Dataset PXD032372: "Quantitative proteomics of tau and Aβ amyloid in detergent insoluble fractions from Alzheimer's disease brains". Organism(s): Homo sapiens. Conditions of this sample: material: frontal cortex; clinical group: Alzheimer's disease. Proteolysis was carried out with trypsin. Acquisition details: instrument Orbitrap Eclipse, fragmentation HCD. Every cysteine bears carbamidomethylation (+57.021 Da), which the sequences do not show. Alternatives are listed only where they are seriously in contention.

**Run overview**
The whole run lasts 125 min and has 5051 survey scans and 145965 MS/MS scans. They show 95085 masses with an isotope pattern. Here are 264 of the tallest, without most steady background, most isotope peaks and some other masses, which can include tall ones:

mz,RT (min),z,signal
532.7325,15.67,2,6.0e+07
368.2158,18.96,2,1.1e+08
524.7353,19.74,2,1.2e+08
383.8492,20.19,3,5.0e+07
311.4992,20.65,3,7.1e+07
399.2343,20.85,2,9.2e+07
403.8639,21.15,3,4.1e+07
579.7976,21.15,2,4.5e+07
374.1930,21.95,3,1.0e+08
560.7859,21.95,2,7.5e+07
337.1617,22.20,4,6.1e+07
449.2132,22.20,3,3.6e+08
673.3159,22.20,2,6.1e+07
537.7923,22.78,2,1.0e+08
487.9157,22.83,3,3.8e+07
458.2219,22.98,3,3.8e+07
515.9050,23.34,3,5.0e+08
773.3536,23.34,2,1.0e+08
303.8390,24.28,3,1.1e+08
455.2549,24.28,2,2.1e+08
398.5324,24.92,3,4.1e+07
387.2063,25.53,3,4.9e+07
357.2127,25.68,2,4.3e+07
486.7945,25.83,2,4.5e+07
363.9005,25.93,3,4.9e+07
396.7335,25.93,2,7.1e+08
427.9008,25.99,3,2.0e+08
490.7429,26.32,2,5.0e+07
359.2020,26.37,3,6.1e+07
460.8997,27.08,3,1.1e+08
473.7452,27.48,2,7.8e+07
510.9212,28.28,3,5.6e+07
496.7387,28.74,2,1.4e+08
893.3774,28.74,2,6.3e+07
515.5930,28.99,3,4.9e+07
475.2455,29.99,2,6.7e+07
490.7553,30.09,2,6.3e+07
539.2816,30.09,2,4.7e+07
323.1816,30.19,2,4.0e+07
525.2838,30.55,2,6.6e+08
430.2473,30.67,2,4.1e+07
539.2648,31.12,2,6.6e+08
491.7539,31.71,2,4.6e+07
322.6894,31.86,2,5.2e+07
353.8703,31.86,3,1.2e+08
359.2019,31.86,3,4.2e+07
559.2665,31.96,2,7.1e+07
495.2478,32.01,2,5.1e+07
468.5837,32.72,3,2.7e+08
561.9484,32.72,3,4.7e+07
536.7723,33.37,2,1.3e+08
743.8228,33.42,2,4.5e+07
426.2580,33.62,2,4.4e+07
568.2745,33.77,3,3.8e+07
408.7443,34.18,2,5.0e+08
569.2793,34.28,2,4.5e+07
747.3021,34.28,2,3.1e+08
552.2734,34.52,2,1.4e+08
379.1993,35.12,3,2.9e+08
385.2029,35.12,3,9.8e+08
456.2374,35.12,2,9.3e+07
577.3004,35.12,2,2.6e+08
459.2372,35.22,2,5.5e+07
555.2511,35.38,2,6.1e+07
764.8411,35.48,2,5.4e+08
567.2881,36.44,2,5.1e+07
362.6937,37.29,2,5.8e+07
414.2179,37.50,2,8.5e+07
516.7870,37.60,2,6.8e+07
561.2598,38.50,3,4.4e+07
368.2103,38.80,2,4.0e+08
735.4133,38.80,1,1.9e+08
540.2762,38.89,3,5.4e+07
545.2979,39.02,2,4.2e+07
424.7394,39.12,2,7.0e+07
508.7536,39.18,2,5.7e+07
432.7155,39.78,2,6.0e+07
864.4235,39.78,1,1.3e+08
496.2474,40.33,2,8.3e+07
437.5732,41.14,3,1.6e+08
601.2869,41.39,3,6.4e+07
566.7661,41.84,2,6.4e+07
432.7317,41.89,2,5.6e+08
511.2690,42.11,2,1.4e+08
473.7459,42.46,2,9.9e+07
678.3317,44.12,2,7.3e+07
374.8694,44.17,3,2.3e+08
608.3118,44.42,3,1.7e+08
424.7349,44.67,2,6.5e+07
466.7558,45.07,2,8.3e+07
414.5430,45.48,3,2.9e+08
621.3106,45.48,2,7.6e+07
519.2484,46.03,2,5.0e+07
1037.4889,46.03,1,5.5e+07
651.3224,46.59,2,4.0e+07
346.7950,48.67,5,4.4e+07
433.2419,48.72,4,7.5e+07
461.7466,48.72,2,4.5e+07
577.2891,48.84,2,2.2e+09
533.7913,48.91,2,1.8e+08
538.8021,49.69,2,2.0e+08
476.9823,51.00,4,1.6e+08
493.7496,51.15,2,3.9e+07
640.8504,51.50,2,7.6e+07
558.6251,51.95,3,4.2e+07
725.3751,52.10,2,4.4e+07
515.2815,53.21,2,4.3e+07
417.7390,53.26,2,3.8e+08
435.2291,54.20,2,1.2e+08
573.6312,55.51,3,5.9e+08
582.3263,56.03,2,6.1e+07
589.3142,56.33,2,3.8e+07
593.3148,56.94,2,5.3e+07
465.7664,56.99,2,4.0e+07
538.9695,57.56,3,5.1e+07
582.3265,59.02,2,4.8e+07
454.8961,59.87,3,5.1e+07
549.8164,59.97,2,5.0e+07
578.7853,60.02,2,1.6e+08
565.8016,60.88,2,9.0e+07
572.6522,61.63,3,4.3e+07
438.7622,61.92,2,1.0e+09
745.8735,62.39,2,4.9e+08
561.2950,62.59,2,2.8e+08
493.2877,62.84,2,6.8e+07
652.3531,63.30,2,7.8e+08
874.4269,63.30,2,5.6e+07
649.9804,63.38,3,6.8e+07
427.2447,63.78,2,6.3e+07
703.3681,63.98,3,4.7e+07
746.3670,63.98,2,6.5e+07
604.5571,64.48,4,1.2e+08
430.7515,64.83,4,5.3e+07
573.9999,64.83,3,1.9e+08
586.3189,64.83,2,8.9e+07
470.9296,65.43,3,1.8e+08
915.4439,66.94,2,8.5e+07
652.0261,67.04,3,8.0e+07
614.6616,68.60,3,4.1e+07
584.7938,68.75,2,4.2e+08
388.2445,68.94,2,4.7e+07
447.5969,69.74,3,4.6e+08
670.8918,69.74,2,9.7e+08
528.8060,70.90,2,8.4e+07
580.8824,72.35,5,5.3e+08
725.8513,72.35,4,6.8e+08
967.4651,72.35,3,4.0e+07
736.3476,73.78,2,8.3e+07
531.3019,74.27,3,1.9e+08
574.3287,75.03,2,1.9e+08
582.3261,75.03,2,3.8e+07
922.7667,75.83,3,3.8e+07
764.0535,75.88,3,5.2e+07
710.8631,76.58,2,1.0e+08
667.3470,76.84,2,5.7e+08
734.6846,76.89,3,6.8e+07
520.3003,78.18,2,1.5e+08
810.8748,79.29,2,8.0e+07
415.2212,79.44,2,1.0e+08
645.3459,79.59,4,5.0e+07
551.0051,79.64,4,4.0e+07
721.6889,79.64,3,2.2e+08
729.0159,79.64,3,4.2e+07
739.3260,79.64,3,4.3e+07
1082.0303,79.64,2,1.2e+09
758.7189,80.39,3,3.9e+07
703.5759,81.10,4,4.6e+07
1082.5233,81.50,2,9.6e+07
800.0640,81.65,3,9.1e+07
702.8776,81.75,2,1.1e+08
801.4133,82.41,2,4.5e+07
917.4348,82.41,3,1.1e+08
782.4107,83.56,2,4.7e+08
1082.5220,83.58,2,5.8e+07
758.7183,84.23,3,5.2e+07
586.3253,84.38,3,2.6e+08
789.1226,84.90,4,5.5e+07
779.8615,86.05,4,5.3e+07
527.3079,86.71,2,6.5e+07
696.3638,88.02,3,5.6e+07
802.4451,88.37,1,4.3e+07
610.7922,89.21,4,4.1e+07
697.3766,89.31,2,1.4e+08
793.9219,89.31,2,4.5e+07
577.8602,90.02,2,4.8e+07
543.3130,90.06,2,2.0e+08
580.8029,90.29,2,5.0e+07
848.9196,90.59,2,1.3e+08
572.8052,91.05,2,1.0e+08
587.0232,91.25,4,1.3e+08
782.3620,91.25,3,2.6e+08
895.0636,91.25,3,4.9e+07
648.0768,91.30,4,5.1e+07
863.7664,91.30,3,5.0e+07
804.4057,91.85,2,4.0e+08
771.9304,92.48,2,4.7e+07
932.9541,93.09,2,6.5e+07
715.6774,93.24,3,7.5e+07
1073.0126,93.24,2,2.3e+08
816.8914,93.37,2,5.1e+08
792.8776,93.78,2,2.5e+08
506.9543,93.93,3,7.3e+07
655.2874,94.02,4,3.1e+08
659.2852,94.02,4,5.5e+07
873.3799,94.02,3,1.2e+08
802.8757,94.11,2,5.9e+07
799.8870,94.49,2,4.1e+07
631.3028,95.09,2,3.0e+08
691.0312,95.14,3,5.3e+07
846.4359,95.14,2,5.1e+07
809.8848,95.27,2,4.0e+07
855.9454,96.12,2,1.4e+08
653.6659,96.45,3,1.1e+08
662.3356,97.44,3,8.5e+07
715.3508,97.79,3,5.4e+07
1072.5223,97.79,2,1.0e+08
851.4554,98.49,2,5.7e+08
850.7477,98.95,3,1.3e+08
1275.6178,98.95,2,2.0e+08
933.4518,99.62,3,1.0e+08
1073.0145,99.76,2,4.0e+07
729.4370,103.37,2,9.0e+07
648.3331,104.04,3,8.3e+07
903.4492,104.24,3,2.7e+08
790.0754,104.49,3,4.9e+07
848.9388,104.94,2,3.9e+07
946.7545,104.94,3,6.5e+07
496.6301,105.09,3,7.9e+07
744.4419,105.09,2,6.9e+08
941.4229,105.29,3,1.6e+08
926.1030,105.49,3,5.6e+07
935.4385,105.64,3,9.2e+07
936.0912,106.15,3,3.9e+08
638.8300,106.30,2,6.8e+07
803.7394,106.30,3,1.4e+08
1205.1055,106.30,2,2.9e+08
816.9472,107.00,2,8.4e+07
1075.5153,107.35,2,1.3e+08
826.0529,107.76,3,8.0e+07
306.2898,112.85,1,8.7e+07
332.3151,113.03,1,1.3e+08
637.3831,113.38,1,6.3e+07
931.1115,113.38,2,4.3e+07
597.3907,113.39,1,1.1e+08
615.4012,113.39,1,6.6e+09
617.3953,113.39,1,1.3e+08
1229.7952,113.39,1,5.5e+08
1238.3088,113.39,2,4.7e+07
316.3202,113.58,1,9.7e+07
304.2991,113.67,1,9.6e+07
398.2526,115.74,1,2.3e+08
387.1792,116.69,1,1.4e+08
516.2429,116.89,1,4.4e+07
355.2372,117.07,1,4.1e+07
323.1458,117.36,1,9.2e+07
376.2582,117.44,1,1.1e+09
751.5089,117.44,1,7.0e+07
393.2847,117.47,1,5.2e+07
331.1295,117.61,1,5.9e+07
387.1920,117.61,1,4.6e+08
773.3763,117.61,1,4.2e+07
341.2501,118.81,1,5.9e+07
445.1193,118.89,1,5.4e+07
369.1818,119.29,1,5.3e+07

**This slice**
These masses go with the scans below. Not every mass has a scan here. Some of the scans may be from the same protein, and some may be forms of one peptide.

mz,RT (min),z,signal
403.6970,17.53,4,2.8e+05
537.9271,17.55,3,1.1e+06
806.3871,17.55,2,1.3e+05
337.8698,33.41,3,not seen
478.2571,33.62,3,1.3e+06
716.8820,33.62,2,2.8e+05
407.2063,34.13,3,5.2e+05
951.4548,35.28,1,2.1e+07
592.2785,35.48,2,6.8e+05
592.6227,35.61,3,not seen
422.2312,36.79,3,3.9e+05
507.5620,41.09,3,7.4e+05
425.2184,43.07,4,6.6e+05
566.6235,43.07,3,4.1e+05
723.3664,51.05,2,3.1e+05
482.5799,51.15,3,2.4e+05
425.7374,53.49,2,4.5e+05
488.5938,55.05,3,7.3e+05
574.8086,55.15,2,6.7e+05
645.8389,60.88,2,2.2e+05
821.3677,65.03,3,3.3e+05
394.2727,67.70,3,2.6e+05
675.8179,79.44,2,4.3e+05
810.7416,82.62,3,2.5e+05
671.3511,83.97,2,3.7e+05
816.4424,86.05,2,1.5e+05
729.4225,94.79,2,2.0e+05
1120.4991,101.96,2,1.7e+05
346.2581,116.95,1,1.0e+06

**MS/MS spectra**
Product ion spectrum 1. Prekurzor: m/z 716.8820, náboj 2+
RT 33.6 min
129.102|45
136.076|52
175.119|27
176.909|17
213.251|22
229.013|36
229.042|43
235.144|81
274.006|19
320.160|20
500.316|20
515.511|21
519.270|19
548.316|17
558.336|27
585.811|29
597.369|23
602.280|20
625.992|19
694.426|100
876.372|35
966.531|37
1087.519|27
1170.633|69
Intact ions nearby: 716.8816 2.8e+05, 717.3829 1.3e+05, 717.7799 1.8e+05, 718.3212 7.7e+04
Suggested sequence: YVGFGNTPPPQKK 0.99
Peak annotations:
y6: 694.426
a2: 235.144
y11: 1170.633
Y immonium: 136.076
y1-H2O: 129.102
y9: 966.531
y11^2+: 585.811
y5: 597.369
y4: 500.316
b3: 320.160
internal PPPQK: 548.316

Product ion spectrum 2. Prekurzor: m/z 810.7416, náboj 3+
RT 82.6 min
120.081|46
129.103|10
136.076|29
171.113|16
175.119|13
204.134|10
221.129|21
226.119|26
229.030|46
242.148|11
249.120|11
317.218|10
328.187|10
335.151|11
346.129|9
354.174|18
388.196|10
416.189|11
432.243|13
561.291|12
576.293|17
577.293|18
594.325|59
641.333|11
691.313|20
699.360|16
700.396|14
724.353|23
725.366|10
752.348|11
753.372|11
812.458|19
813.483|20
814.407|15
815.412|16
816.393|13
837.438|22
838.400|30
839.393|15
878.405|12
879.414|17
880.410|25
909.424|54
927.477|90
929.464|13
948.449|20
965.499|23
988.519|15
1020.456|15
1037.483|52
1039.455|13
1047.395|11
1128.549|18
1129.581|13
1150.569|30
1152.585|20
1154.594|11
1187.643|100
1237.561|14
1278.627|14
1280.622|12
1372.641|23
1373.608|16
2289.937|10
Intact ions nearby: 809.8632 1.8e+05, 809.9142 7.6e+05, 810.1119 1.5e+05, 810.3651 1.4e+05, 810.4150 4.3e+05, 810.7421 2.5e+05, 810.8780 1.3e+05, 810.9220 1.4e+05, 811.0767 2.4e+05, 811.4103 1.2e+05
Suggested sequence: KGTSEPVLDPQQIQAFDQLCR 0.99
Peak annotations:
b9: 927.477
y7: 909.424
y8: 1037.483
F immonium: 120.081
y9: 1150.569
y5: 691.313
b11: 1152.585
b8: 812.458
b20^2+: 1128.549
internal PQQ: 354.174
y4: 576.293
b7: 699.360
y8-NH3: 1020.456
y10: 1278.627
y1: 175.119
y2: 335.151
internal VLD: 328.187
Another precursor seems to contribute: FTDEYQLYEDIGK, charge 2, m/z 810.87; its peaks: y2 204.134, y3 317.218, y4 432.243, y5 561.291, y6 724.353, y7 837.438, y8 965.499

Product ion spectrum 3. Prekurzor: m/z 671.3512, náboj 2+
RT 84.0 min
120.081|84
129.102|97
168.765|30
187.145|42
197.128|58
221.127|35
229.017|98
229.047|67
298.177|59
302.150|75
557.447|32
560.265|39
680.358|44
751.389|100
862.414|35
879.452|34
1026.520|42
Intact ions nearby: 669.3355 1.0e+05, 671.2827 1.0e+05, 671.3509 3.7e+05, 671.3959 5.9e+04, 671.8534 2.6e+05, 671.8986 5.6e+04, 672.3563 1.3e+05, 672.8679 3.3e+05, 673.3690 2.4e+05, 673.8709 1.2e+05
Suggested sequence: LTTFQALQHPW 0.99
Peak annotations:
y6: 751.389
F immonium: 120.081
y2: 302.150
b3-H2O: 298.177
b2-H2O: 197.128
y5: 680.358
y8: 1026.520
a2: 187.145
y7-NH3: 862.414
y7: 879.452

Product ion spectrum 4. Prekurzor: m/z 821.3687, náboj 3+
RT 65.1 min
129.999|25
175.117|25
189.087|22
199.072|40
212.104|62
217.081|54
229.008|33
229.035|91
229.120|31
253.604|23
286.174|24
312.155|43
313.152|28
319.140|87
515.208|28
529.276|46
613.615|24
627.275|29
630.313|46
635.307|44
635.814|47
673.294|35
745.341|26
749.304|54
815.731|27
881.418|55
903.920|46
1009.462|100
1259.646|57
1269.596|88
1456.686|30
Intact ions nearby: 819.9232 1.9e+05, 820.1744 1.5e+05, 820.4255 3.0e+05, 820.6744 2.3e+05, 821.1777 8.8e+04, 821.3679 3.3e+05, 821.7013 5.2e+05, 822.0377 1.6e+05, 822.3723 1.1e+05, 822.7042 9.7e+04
Suggested sequence: ESLDPNTSYGEPYQHNTPLHY 0.90
Peak annotations:
y17^2+: 1009.462
y10: 1269.596
y2: 319.140
internal PN: 212.104
y7: 881.418
b2: 217.081
y10^2+ isotope: 635.814
y4: 529.276
y15^2+: 903.920
y5: 630.313
y10^2+: 635.307
b3-H2O: 312.155
b2-H2O: 199.072
internal LD: 229.120
internal PNT: 313.152
a2: 189.087

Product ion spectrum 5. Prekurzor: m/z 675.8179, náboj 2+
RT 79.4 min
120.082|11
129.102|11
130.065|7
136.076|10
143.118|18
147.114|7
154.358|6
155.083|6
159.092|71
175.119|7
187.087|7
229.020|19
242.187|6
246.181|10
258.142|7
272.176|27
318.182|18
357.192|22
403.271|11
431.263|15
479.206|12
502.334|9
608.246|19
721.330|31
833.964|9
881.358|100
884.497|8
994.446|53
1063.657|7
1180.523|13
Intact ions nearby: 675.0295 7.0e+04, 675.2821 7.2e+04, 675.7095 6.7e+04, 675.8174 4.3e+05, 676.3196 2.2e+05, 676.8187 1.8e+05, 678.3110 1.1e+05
Suggested sequence: GIWICLECSGR 0.99
Peak annotations:
y7: 881.358
W immonium: 159.092
y8: 994.446
y6: 721.330
b3: 357.192
y5: 608.246
a2: 143.118
y9: 1180.523
y4: 479.206
y1: 175.119

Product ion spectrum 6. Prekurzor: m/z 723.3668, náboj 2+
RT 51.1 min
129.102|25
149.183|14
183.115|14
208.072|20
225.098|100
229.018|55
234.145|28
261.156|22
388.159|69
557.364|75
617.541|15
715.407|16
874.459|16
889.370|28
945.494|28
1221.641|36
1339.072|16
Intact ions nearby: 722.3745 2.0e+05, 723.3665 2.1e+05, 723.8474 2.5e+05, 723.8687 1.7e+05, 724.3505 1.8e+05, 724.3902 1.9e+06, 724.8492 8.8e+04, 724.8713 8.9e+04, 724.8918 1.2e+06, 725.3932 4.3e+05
Suggested sequence: SHYLADSDPLISK 0.99
Peak annotations:
b2: 225.098
y5: 557.364
b3: 388.159
y11: 1221.641
y2: 234.145
b8: 889.370
y9: 945.494
y1-H2O: 129.102
y8: 874.459

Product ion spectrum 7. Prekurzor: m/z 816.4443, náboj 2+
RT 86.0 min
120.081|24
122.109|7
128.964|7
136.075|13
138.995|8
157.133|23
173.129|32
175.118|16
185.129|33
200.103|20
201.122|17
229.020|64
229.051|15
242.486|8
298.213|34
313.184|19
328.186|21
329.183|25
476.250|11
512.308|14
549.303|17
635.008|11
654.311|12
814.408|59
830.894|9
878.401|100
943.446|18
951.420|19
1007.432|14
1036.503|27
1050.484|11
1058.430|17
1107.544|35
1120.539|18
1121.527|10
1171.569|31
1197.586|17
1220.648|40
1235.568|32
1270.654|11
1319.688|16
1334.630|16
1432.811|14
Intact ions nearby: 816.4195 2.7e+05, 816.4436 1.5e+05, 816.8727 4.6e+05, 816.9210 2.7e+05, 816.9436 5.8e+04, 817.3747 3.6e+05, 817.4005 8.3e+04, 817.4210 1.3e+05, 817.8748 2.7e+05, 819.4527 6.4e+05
Suggested sequence: AQLVLAACESLLTSR 0.90
Peak annotations:
y11: 1220.648
y10: 1107.544
y9: 1036.503
b2: 200.103
b3: 313.184
y1: 175.118
y12: 1319.688
y13: 1432.811
Another precursor seems to contribute: AILVDLEPGTM[Oxidation]DSVR, charge 2, m/z 816.42; its peaks: b2 185.129, b3 298.213, b5 512.308, y8 878.401, y12 1334.630

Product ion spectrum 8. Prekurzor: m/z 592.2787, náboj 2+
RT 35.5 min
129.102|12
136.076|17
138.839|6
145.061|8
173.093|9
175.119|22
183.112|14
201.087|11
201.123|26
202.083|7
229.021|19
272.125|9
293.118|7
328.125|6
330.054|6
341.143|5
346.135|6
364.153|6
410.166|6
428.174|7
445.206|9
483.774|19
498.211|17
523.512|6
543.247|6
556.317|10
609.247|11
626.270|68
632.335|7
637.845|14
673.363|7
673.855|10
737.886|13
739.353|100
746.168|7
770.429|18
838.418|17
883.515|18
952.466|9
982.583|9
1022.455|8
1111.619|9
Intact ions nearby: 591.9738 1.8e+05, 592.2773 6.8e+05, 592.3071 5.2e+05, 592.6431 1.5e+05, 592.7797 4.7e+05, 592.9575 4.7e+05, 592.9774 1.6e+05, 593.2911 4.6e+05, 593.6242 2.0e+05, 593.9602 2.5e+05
Suggested sequence: GSSNVIQCYR 0.99
Peak annotations:
y5: 739.353
y4: 626.270
y1: 175.119
y3: 498.211
Y immonium: 136.076
y6: 838.418
y4-NH3: 609.247
y7: 952.466
b5: 445.206
b2: 145.061
b5-NH3: 428.174
internal SN: 202.083
b4: 346.135
b4-H2O: 328.125

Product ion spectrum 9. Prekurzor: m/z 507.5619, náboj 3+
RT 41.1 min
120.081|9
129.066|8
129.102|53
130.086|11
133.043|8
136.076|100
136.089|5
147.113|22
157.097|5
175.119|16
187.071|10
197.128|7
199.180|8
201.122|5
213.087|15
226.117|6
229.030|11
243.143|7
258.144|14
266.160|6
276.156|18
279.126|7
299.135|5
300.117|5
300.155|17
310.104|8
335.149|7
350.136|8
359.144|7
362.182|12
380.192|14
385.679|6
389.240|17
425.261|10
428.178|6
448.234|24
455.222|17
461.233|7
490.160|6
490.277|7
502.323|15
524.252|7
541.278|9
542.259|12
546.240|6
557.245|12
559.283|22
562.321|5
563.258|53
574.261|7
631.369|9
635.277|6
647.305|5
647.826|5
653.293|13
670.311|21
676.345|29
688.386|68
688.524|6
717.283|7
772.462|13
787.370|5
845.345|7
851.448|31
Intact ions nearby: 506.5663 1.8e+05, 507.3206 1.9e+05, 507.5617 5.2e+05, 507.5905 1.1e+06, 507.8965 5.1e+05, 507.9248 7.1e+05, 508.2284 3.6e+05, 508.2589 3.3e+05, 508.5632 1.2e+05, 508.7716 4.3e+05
Suggested sequence: SFHGQCQLDLCR 0.99
Peak annotations:
y4: 563.258
y5: 676.345
y3: 448.234
y1: 175.119
b5: 557.245
F immonium: 120.081
b6-H2O^2+: 350.136
C(cam) immonium: 133.043
b7: 845.345
b6^2+: 359.144
y2: 335.149
b6: 717.283
b5^2+: 279.126
y10-NH3^2+: 635.277
y4-NH3: 546.240
y6-NH3: 787.370
Another precursor seems to contribute: KNPDSQYGELIEK, charge 3, m/z 507.59; its peaks: y1 147.113, b2 243.143, y2 276.156, y3 389.240, b4 455.222, y4 502.323, b5 542.259, y5 631.369, b6 670.311, y6 688.386, y7 851.448

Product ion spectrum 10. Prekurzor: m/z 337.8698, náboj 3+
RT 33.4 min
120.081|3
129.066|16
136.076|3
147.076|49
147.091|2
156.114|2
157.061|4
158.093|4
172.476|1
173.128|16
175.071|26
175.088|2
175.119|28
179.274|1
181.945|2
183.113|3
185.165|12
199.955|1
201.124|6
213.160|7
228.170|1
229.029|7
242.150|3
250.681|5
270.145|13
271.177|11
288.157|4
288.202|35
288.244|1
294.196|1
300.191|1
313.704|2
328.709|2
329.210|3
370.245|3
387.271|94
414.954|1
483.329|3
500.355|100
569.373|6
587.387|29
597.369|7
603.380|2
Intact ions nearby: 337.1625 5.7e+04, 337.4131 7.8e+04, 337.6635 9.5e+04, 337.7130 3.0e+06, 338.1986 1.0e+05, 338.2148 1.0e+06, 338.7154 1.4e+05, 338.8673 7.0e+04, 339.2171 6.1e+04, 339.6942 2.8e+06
Suggested sequence: QPAGASLLVR 0.60; else QPAGASLVLR 0.30
The peaks leave doubt about the order of one residue pair.
Peak annotations (best match):
y4: 500.355
y3: 387.271
y5: 587.387
y1: 175.119
internal AG: 129.066
internal SL-CO: 173.128
internal LV-CO: 185.165
internal LV: 213.160
y5-H2O: 569.373
internal SL: 201.124
y4^2+: 250.681
y1-NH3: 158.093
internal SL-H2O: 183.113
y3-NH3: 370.245
y4-NH3: 483.329
y5^2+: 294.196

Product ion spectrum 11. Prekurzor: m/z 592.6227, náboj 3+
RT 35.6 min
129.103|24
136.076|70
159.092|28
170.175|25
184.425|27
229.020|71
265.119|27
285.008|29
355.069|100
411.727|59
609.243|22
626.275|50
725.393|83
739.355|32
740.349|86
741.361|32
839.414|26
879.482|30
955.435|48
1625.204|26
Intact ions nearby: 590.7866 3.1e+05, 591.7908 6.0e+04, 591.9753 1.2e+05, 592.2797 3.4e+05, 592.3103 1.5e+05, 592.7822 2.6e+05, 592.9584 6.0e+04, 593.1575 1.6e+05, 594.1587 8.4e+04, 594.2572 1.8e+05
Suggested sequence: no peptide assigned

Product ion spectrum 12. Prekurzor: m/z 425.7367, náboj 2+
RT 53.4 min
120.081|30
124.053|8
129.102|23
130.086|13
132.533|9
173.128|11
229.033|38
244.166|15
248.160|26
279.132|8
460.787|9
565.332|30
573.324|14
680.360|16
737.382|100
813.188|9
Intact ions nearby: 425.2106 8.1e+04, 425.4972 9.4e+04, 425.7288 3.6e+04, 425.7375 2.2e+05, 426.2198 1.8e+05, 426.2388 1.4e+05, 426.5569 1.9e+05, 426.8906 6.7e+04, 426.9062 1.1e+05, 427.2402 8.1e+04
Suggested sequence: IGDFGLTK 0.99
Peak annotations:
y7: 737.382
y5: 565.332
F immonium: 120.081
y2: 248.160
y1-H2O: 129.102
y6: 680.360
y1-NH3: 130.086

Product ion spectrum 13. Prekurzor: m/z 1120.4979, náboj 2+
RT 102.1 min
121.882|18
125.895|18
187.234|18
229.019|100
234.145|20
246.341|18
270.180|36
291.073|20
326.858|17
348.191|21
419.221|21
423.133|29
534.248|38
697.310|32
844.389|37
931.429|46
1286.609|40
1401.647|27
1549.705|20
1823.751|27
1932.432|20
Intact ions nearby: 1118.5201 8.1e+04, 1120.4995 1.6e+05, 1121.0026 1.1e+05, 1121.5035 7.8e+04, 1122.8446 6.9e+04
Suggested sequence: IGVFCDFDGGQLSFYDANSK 0.99
Peak annotations:
y8: 931.429
y12: 1286.609
y5: 534.248
y7: 844.389
b3: 270.180
y6: 697.310
internal FCD: 423.133
y16: 1823.751
y13: 1401.647
y3: 348.191
y4: 419.221
y2: 234.145

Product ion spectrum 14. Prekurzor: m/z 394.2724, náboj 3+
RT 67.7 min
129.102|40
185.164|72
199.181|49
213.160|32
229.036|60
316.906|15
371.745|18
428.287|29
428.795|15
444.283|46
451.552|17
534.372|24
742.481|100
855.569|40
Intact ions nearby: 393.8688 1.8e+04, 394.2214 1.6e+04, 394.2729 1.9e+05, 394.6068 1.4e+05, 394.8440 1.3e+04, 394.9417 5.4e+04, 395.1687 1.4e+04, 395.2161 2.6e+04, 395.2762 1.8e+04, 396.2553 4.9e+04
Suggested sequence: ILVIGLKPSLK 0.90
Peak annotations:
y7: 742.481
internal LV-CO: 185.164
a2: 199.181
y4: 444.283
y8: 855.569
y1-H2O: 129.102
internal LV: 213.160
y8^2+: 428.287
y7^2+: 371.745

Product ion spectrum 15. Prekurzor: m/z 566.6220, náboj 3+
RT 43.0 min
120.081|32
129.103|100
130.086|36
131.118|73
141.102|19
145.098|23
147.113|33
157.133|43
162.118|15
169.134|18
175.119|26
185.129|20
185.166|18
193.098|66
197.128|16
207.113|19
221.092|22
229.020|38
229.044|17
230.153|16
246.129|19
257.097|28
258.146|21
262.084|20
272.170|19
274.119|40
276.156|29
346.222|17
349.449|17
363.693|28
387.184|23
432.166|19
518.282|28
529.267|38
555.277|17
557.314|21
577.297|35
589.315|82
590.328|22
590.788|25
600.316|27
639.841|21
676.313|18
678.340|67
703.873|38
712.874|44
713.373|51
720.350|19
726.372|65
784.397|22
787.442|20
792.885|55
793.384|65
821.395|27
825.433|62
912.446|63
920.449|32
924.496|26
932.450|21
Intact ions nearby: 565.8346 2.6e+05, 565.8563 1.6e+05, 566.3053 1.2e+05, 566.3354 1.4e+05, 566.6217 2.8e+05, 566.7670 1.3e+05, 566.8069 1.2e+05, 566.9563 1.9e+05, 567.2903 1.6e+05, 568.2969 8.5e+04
Suggested sequence: LCEQDKVVHALEEK 0.99
Peak annotations:
y1-H2O: 129.103
y5: 589.315
y13^2+ isotope: 793.384
y6: 726.372
y7: 825.433
y13^2+: 792.885
y12^2+ isotope: 713.373
y12^2+: 712.874
b2: 274.119
y12-H2O^2+: 703.873
y1-NH3: 130.086
y1: 147.113
y2: 276.156
y4: 518.282
y6^2+: 363.693
b10^2+: 590.788
y3-H2O: 387.184
y2-H2O: 258.146
y11-NH3^2+: 639.841
a2: 246.129
b9^2+: 555.277

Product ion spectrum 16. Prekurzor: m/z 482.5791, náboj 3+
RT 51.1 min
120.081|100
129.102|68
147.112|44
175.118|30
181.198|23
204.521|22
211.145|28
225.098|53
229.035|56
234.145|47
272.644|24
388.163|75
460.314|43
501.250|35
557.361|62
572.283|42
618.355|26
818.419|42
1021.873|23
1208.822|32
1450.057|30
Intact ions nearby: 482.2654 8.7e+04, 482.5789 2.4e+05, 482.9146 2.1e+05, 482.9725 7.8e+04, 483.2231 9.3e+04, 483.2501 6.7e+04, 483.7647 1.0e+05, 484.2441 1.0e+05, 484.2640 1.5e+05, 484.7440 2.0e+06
Same neutral mass as scan 6, at another charge and at about the same time. Shared peaks include that scan's b2, b3, y2 and y5.
Suggested sequence: SHYLADSDPLISK 0.99
Peak annotations:
b3: 388.163
y1-H2O: 129.102
y5: 557.361
b2: 225.098
y2: 234.145
y1: 147.112
y4: 460.314
b5: 572.283
b4: 501.250
internal PL: 211.145

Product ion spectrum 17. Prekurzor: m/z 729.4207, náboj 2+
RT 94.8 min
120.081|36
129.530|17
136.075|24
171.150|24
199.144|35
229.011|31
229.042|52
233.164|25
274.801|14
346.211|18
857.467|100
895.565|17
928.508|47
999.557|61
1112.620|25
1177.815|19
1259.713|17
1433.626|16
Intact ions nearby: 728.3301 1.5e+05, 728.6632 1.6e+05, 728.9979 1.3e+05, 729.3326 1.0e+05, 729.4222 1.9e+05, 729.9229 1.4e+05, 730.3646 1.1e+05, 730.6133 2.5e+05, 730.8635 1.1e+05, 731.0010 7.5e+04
Suggested sequence: VVFIAAPELETLR 0.90
Peak annotations:
y7: 857.467
y9: 999.557
y8: 928.508
F immonium: 120.081
b2: 199.144
y10: 1112.620
a2: 171.150
b3: 346.211
y11: 1259.713

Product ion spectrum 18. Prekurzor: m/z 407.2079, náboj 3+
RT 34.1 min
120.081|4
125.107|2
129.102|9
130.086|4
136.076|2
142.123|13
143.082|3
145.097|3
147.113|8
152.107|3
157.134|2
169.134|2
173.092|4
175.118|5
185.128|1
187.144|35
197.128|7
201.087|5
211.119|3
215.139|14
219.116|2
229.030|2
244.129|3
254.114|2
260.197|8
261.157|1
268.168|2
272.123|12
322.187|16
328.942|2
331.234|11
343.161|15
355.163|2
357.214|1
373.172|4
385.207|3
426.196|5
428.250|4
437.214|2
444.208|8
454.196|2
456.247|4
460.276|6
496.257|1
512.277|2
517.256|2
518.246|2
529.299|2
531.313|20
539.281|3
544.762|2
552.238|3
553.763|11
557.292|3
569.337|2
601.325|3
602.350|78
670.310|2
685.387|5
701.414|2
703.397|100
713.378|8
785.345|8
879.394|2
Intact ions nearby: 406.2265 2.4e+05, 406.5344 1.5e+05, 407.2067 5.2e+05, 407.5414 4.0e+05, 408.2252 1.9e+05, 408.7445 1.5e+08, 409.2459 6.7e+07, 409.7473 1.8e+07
Suggested sequence: LARPTEDDFR 0.90
Peak annotations:
y2: 322.187
y9^2+: 553.763
y1: 175.118
F immonium: 120.081
y4: 552.238
a2: 157.134
y8^2+: 518.246
y9-H2O^2+: 544.762
y3: 437.214
b2: 185.128

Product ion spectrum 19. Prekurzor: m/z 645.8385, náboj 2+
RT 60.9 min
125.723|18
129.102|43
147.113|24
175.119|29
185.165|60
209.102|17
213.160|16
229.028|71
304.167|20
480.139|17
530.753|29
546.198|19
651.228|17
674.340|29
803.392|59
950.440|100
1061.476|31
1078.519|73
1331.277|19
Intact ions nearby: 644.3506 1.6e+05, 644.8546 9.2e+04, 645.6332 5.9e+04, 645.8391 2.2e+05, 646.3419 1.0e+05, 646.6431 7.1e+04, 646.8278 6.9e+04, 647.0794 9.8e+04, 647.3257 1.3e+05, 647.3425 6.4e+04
Suggested sequence: LVQFEQEIER 0.99
Peak annotations:
y8: 1078.519
a2: 185.165
y6: 803.392
y1: 175.119
y8-H2O^2+: 530.753
b2: 213.160

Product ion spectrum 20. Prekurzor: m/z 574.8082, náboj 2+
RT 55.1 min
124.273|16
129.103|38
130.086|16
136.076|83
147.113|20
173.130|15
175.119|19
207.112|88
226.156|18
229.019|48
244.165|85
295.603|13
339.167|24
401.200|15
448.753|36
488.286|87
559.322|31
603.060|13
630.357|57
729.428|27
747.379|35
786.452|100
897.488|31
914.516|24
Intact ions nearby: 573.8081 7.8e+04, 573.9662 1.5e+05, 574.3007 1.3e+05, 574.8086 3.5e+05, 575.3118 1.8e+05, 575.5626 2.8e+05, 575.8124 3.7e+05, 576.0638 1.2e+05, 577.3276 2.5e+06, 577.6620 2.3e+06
Suggested sequence: AYQGVAAPFPK 0.99
Peak annotations:
y8: 786.452
a2: 207.112
y4: 488.286
y2: 244.165
Y immonium: 136.076
y6: 630.357
y1-H2O: 129.103
y9-NH3: 897.488
y5: 559.322
y7: 729.428
y9: 914.516
y1: 147.113
y2-H2O: 226.156
y1-NH3: 130.086

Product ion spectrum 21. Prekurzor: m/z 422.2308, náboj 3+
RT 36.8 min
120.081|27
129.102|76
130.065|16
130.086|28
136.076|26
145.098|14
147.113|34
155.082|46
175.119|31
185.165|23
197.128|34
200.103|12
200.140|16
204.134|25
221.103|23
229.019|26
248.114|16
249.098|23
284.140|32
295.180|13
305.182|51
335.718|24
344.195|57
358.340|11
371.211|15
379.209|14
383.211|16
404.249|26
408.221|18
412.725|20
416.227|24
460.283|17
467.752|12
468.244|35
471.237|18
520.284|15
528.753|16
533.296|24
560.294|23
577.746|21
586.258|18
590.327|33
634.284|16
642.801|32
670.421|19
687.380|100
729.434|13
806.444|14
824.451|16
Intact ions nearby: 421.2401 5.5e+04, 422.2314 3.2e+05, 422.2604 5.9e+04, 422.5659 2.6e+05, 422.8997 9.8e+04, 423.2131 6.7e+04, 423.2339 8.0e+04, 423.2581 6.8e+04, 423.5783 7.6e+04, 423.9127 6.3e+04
Suggested sequence: QALQHPWVTGK 0.99
Peak annotations:
y6: 687.380
y1-H2O: 129.102
y6^2+: 344.195
y3: 305.182
y8-NH3^2+: 468.244
y1: 147.113
y5: 590.327
internal PW: 284.140
y1-NH3: 130.086
y4: 404.249
y2: 204.134
y9^2+: 533.296
prec-H2O^3+: 416.227
b5-H2O: 560.294
y7^2+: 412.725
internal PWV: 383.211
y7: 824.451
internal LQH: 379.209
b3-H2O: 295.180
b2: 200.103
y8-H2O^2+: 467.752

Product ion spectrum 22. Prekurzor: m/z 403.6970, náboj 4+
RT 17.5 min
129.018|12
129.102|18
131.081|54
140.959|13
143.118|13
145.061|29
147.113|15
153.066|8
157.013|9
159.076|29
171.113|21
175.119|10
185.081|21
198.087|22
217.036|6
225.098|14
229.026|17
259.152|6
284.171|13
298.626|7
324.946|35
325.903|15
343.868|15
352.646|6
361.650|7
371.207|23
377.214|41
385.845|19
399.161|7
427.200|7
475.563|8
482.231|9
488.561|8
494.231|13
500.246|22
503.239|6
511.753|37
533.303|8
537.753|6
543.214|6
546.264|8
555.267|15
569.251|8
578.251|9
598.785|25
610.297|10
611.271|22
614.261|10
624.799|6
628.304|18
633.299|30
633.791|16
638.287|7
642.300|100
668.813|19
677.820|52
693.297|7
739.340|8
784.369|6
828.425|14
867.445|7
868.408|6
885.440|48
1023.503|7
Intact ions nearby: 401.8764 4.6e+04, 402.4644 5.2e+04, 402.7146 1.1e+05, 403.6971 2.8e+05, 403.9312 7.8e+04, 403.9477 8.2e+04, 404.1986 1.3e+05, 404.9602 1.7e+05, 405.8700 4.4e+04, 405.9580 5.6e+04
Suggested sequence: LGSASSSHGSIQESHK 0.99
Peak annotations:
y12^2+: 642.300
internal SA-CO: 131.081
y13^2+: 677.820
y8: 885.440
y9^2+: 511.753
y12-H2O^2+: 633.299
internal SA: 159.076
internal GS: 145.061
y11^2+: 598.785
y3: 371.207
y4: 500.246
b2: 171.113
y13-H2O^2+: 668.813
y1-H2O: 129.102
y5: 628.304
y12-NH3^2+: 633.791
y1: 147.113
y10^2+: 555.267
y7: 828.425
internal SH: 225.098
y2: 284.171
a2: 143.118
y5-H2O: 610.297
y4-H2O: 482.231
y10-H2O^2+: 546.264
internal SSSH: 399.161
y8-NH3: 868.408

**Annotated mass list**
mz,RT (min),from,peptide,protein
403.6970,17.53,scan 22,LGSASSSHGSIQESHK,CAMK4
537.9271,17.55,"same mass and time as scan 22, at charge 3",LGSASSSHGSIQESHK,CAMK4
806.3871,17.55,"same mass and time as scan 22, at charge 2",LGSASSSHGSIQESHK,CAMK4
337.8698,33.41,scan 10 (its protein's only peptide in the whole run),QPAGASLLVR (uncertain),"AGRN, if the peptide is right (rests on one peptide)"
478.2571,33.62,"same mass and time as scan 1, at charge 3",YVGFGNTPPPQKK,ARFGAP1
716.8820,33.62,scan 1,YVGFGNTPPPQKK,ARFGAP1
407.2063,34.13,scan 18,LARPTEDDFR,ANKIB1
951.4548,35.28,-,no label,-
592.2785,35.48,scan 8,GSSNVIQCYR,ABLIM3
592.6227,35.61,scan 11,no label,-
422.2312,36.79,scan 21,QALQHPWVTGK,CAMK4
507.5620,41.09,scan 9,SFHGQCQLDLCR,ZC3H7A
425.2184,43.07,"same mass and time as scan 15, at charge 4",LCEQDKVVHALEEK,PLEKHA5
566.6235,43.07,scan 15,LCEQDKVVHALEEK,PLEKHA5
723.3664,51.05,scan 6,SHYLADSDPLISK,ABLIM3
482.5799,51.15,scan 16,SHYLADSDPLISK,ABLIM3
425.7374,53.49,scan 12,IGDFGLTK,JAK1 (or a close relative)
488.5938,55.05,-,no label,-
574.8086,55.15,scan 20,AYQGVAAPFPK,VGF
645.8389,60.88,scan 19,LVQFEQEIER,GAS2L1
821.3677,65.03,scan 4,ESLDPNTSYGEPYQHNTPLHY,ANKIB1
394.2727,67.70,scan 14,ILVIGLKPSLK,VPS8
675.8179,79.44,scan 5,GIWICLECSGR,ARFGAP1
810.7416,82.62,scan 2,KGTSEPVLDPQQIQAFDQLCR,VPS8
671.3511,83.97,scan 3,LTTFQALQHPW,CAMK4
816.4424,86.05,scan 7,AQLVLAACESLLTSR,INF2
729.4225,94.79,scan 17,VVFIAAPELETLR,PALS2
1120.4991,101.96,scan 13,IGVFCDFDGGQLSFYDANSK,FSD1L
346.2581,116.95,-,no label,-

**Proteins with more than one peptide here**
- Scans 1 and 5: 2 peptides of ADP-ribosylation factor GTPase-activating protein 1 (ARFGAP1, Q8N6T3). These scans cover residues 38-48 and 183-195 of its 406 residues.
- Scans 2 and 14: 2 peptides of Vacuolar protein sorting-associated protein 8 homolog (VPS8, Q8N3P4). These scans cover residues 326-336 and 1352-1372 of its 1428 residues.
- Scans 3, 21 and 22: 3 peptides of Calcium/calmodulin-dependent protein kinase type IV (CAMK4, Q16566). These scans cover residues 289-303 and 339-354 of its 473 residues.
- Scans 4 and 18: 2 peptides of Ankyrin repeat and IBR domain-containing protein 1 (ANKIB1, Q9P2G1). These scans cover residues 32-52 and 103-112 of its 1089 residues.
- Scans 6, 8 and 16: 2 peptides of Actin-binding LIM protein 3 (ABLIM3, O94929). These scans cover residues 16-25 and 570-582 of its 683 residues.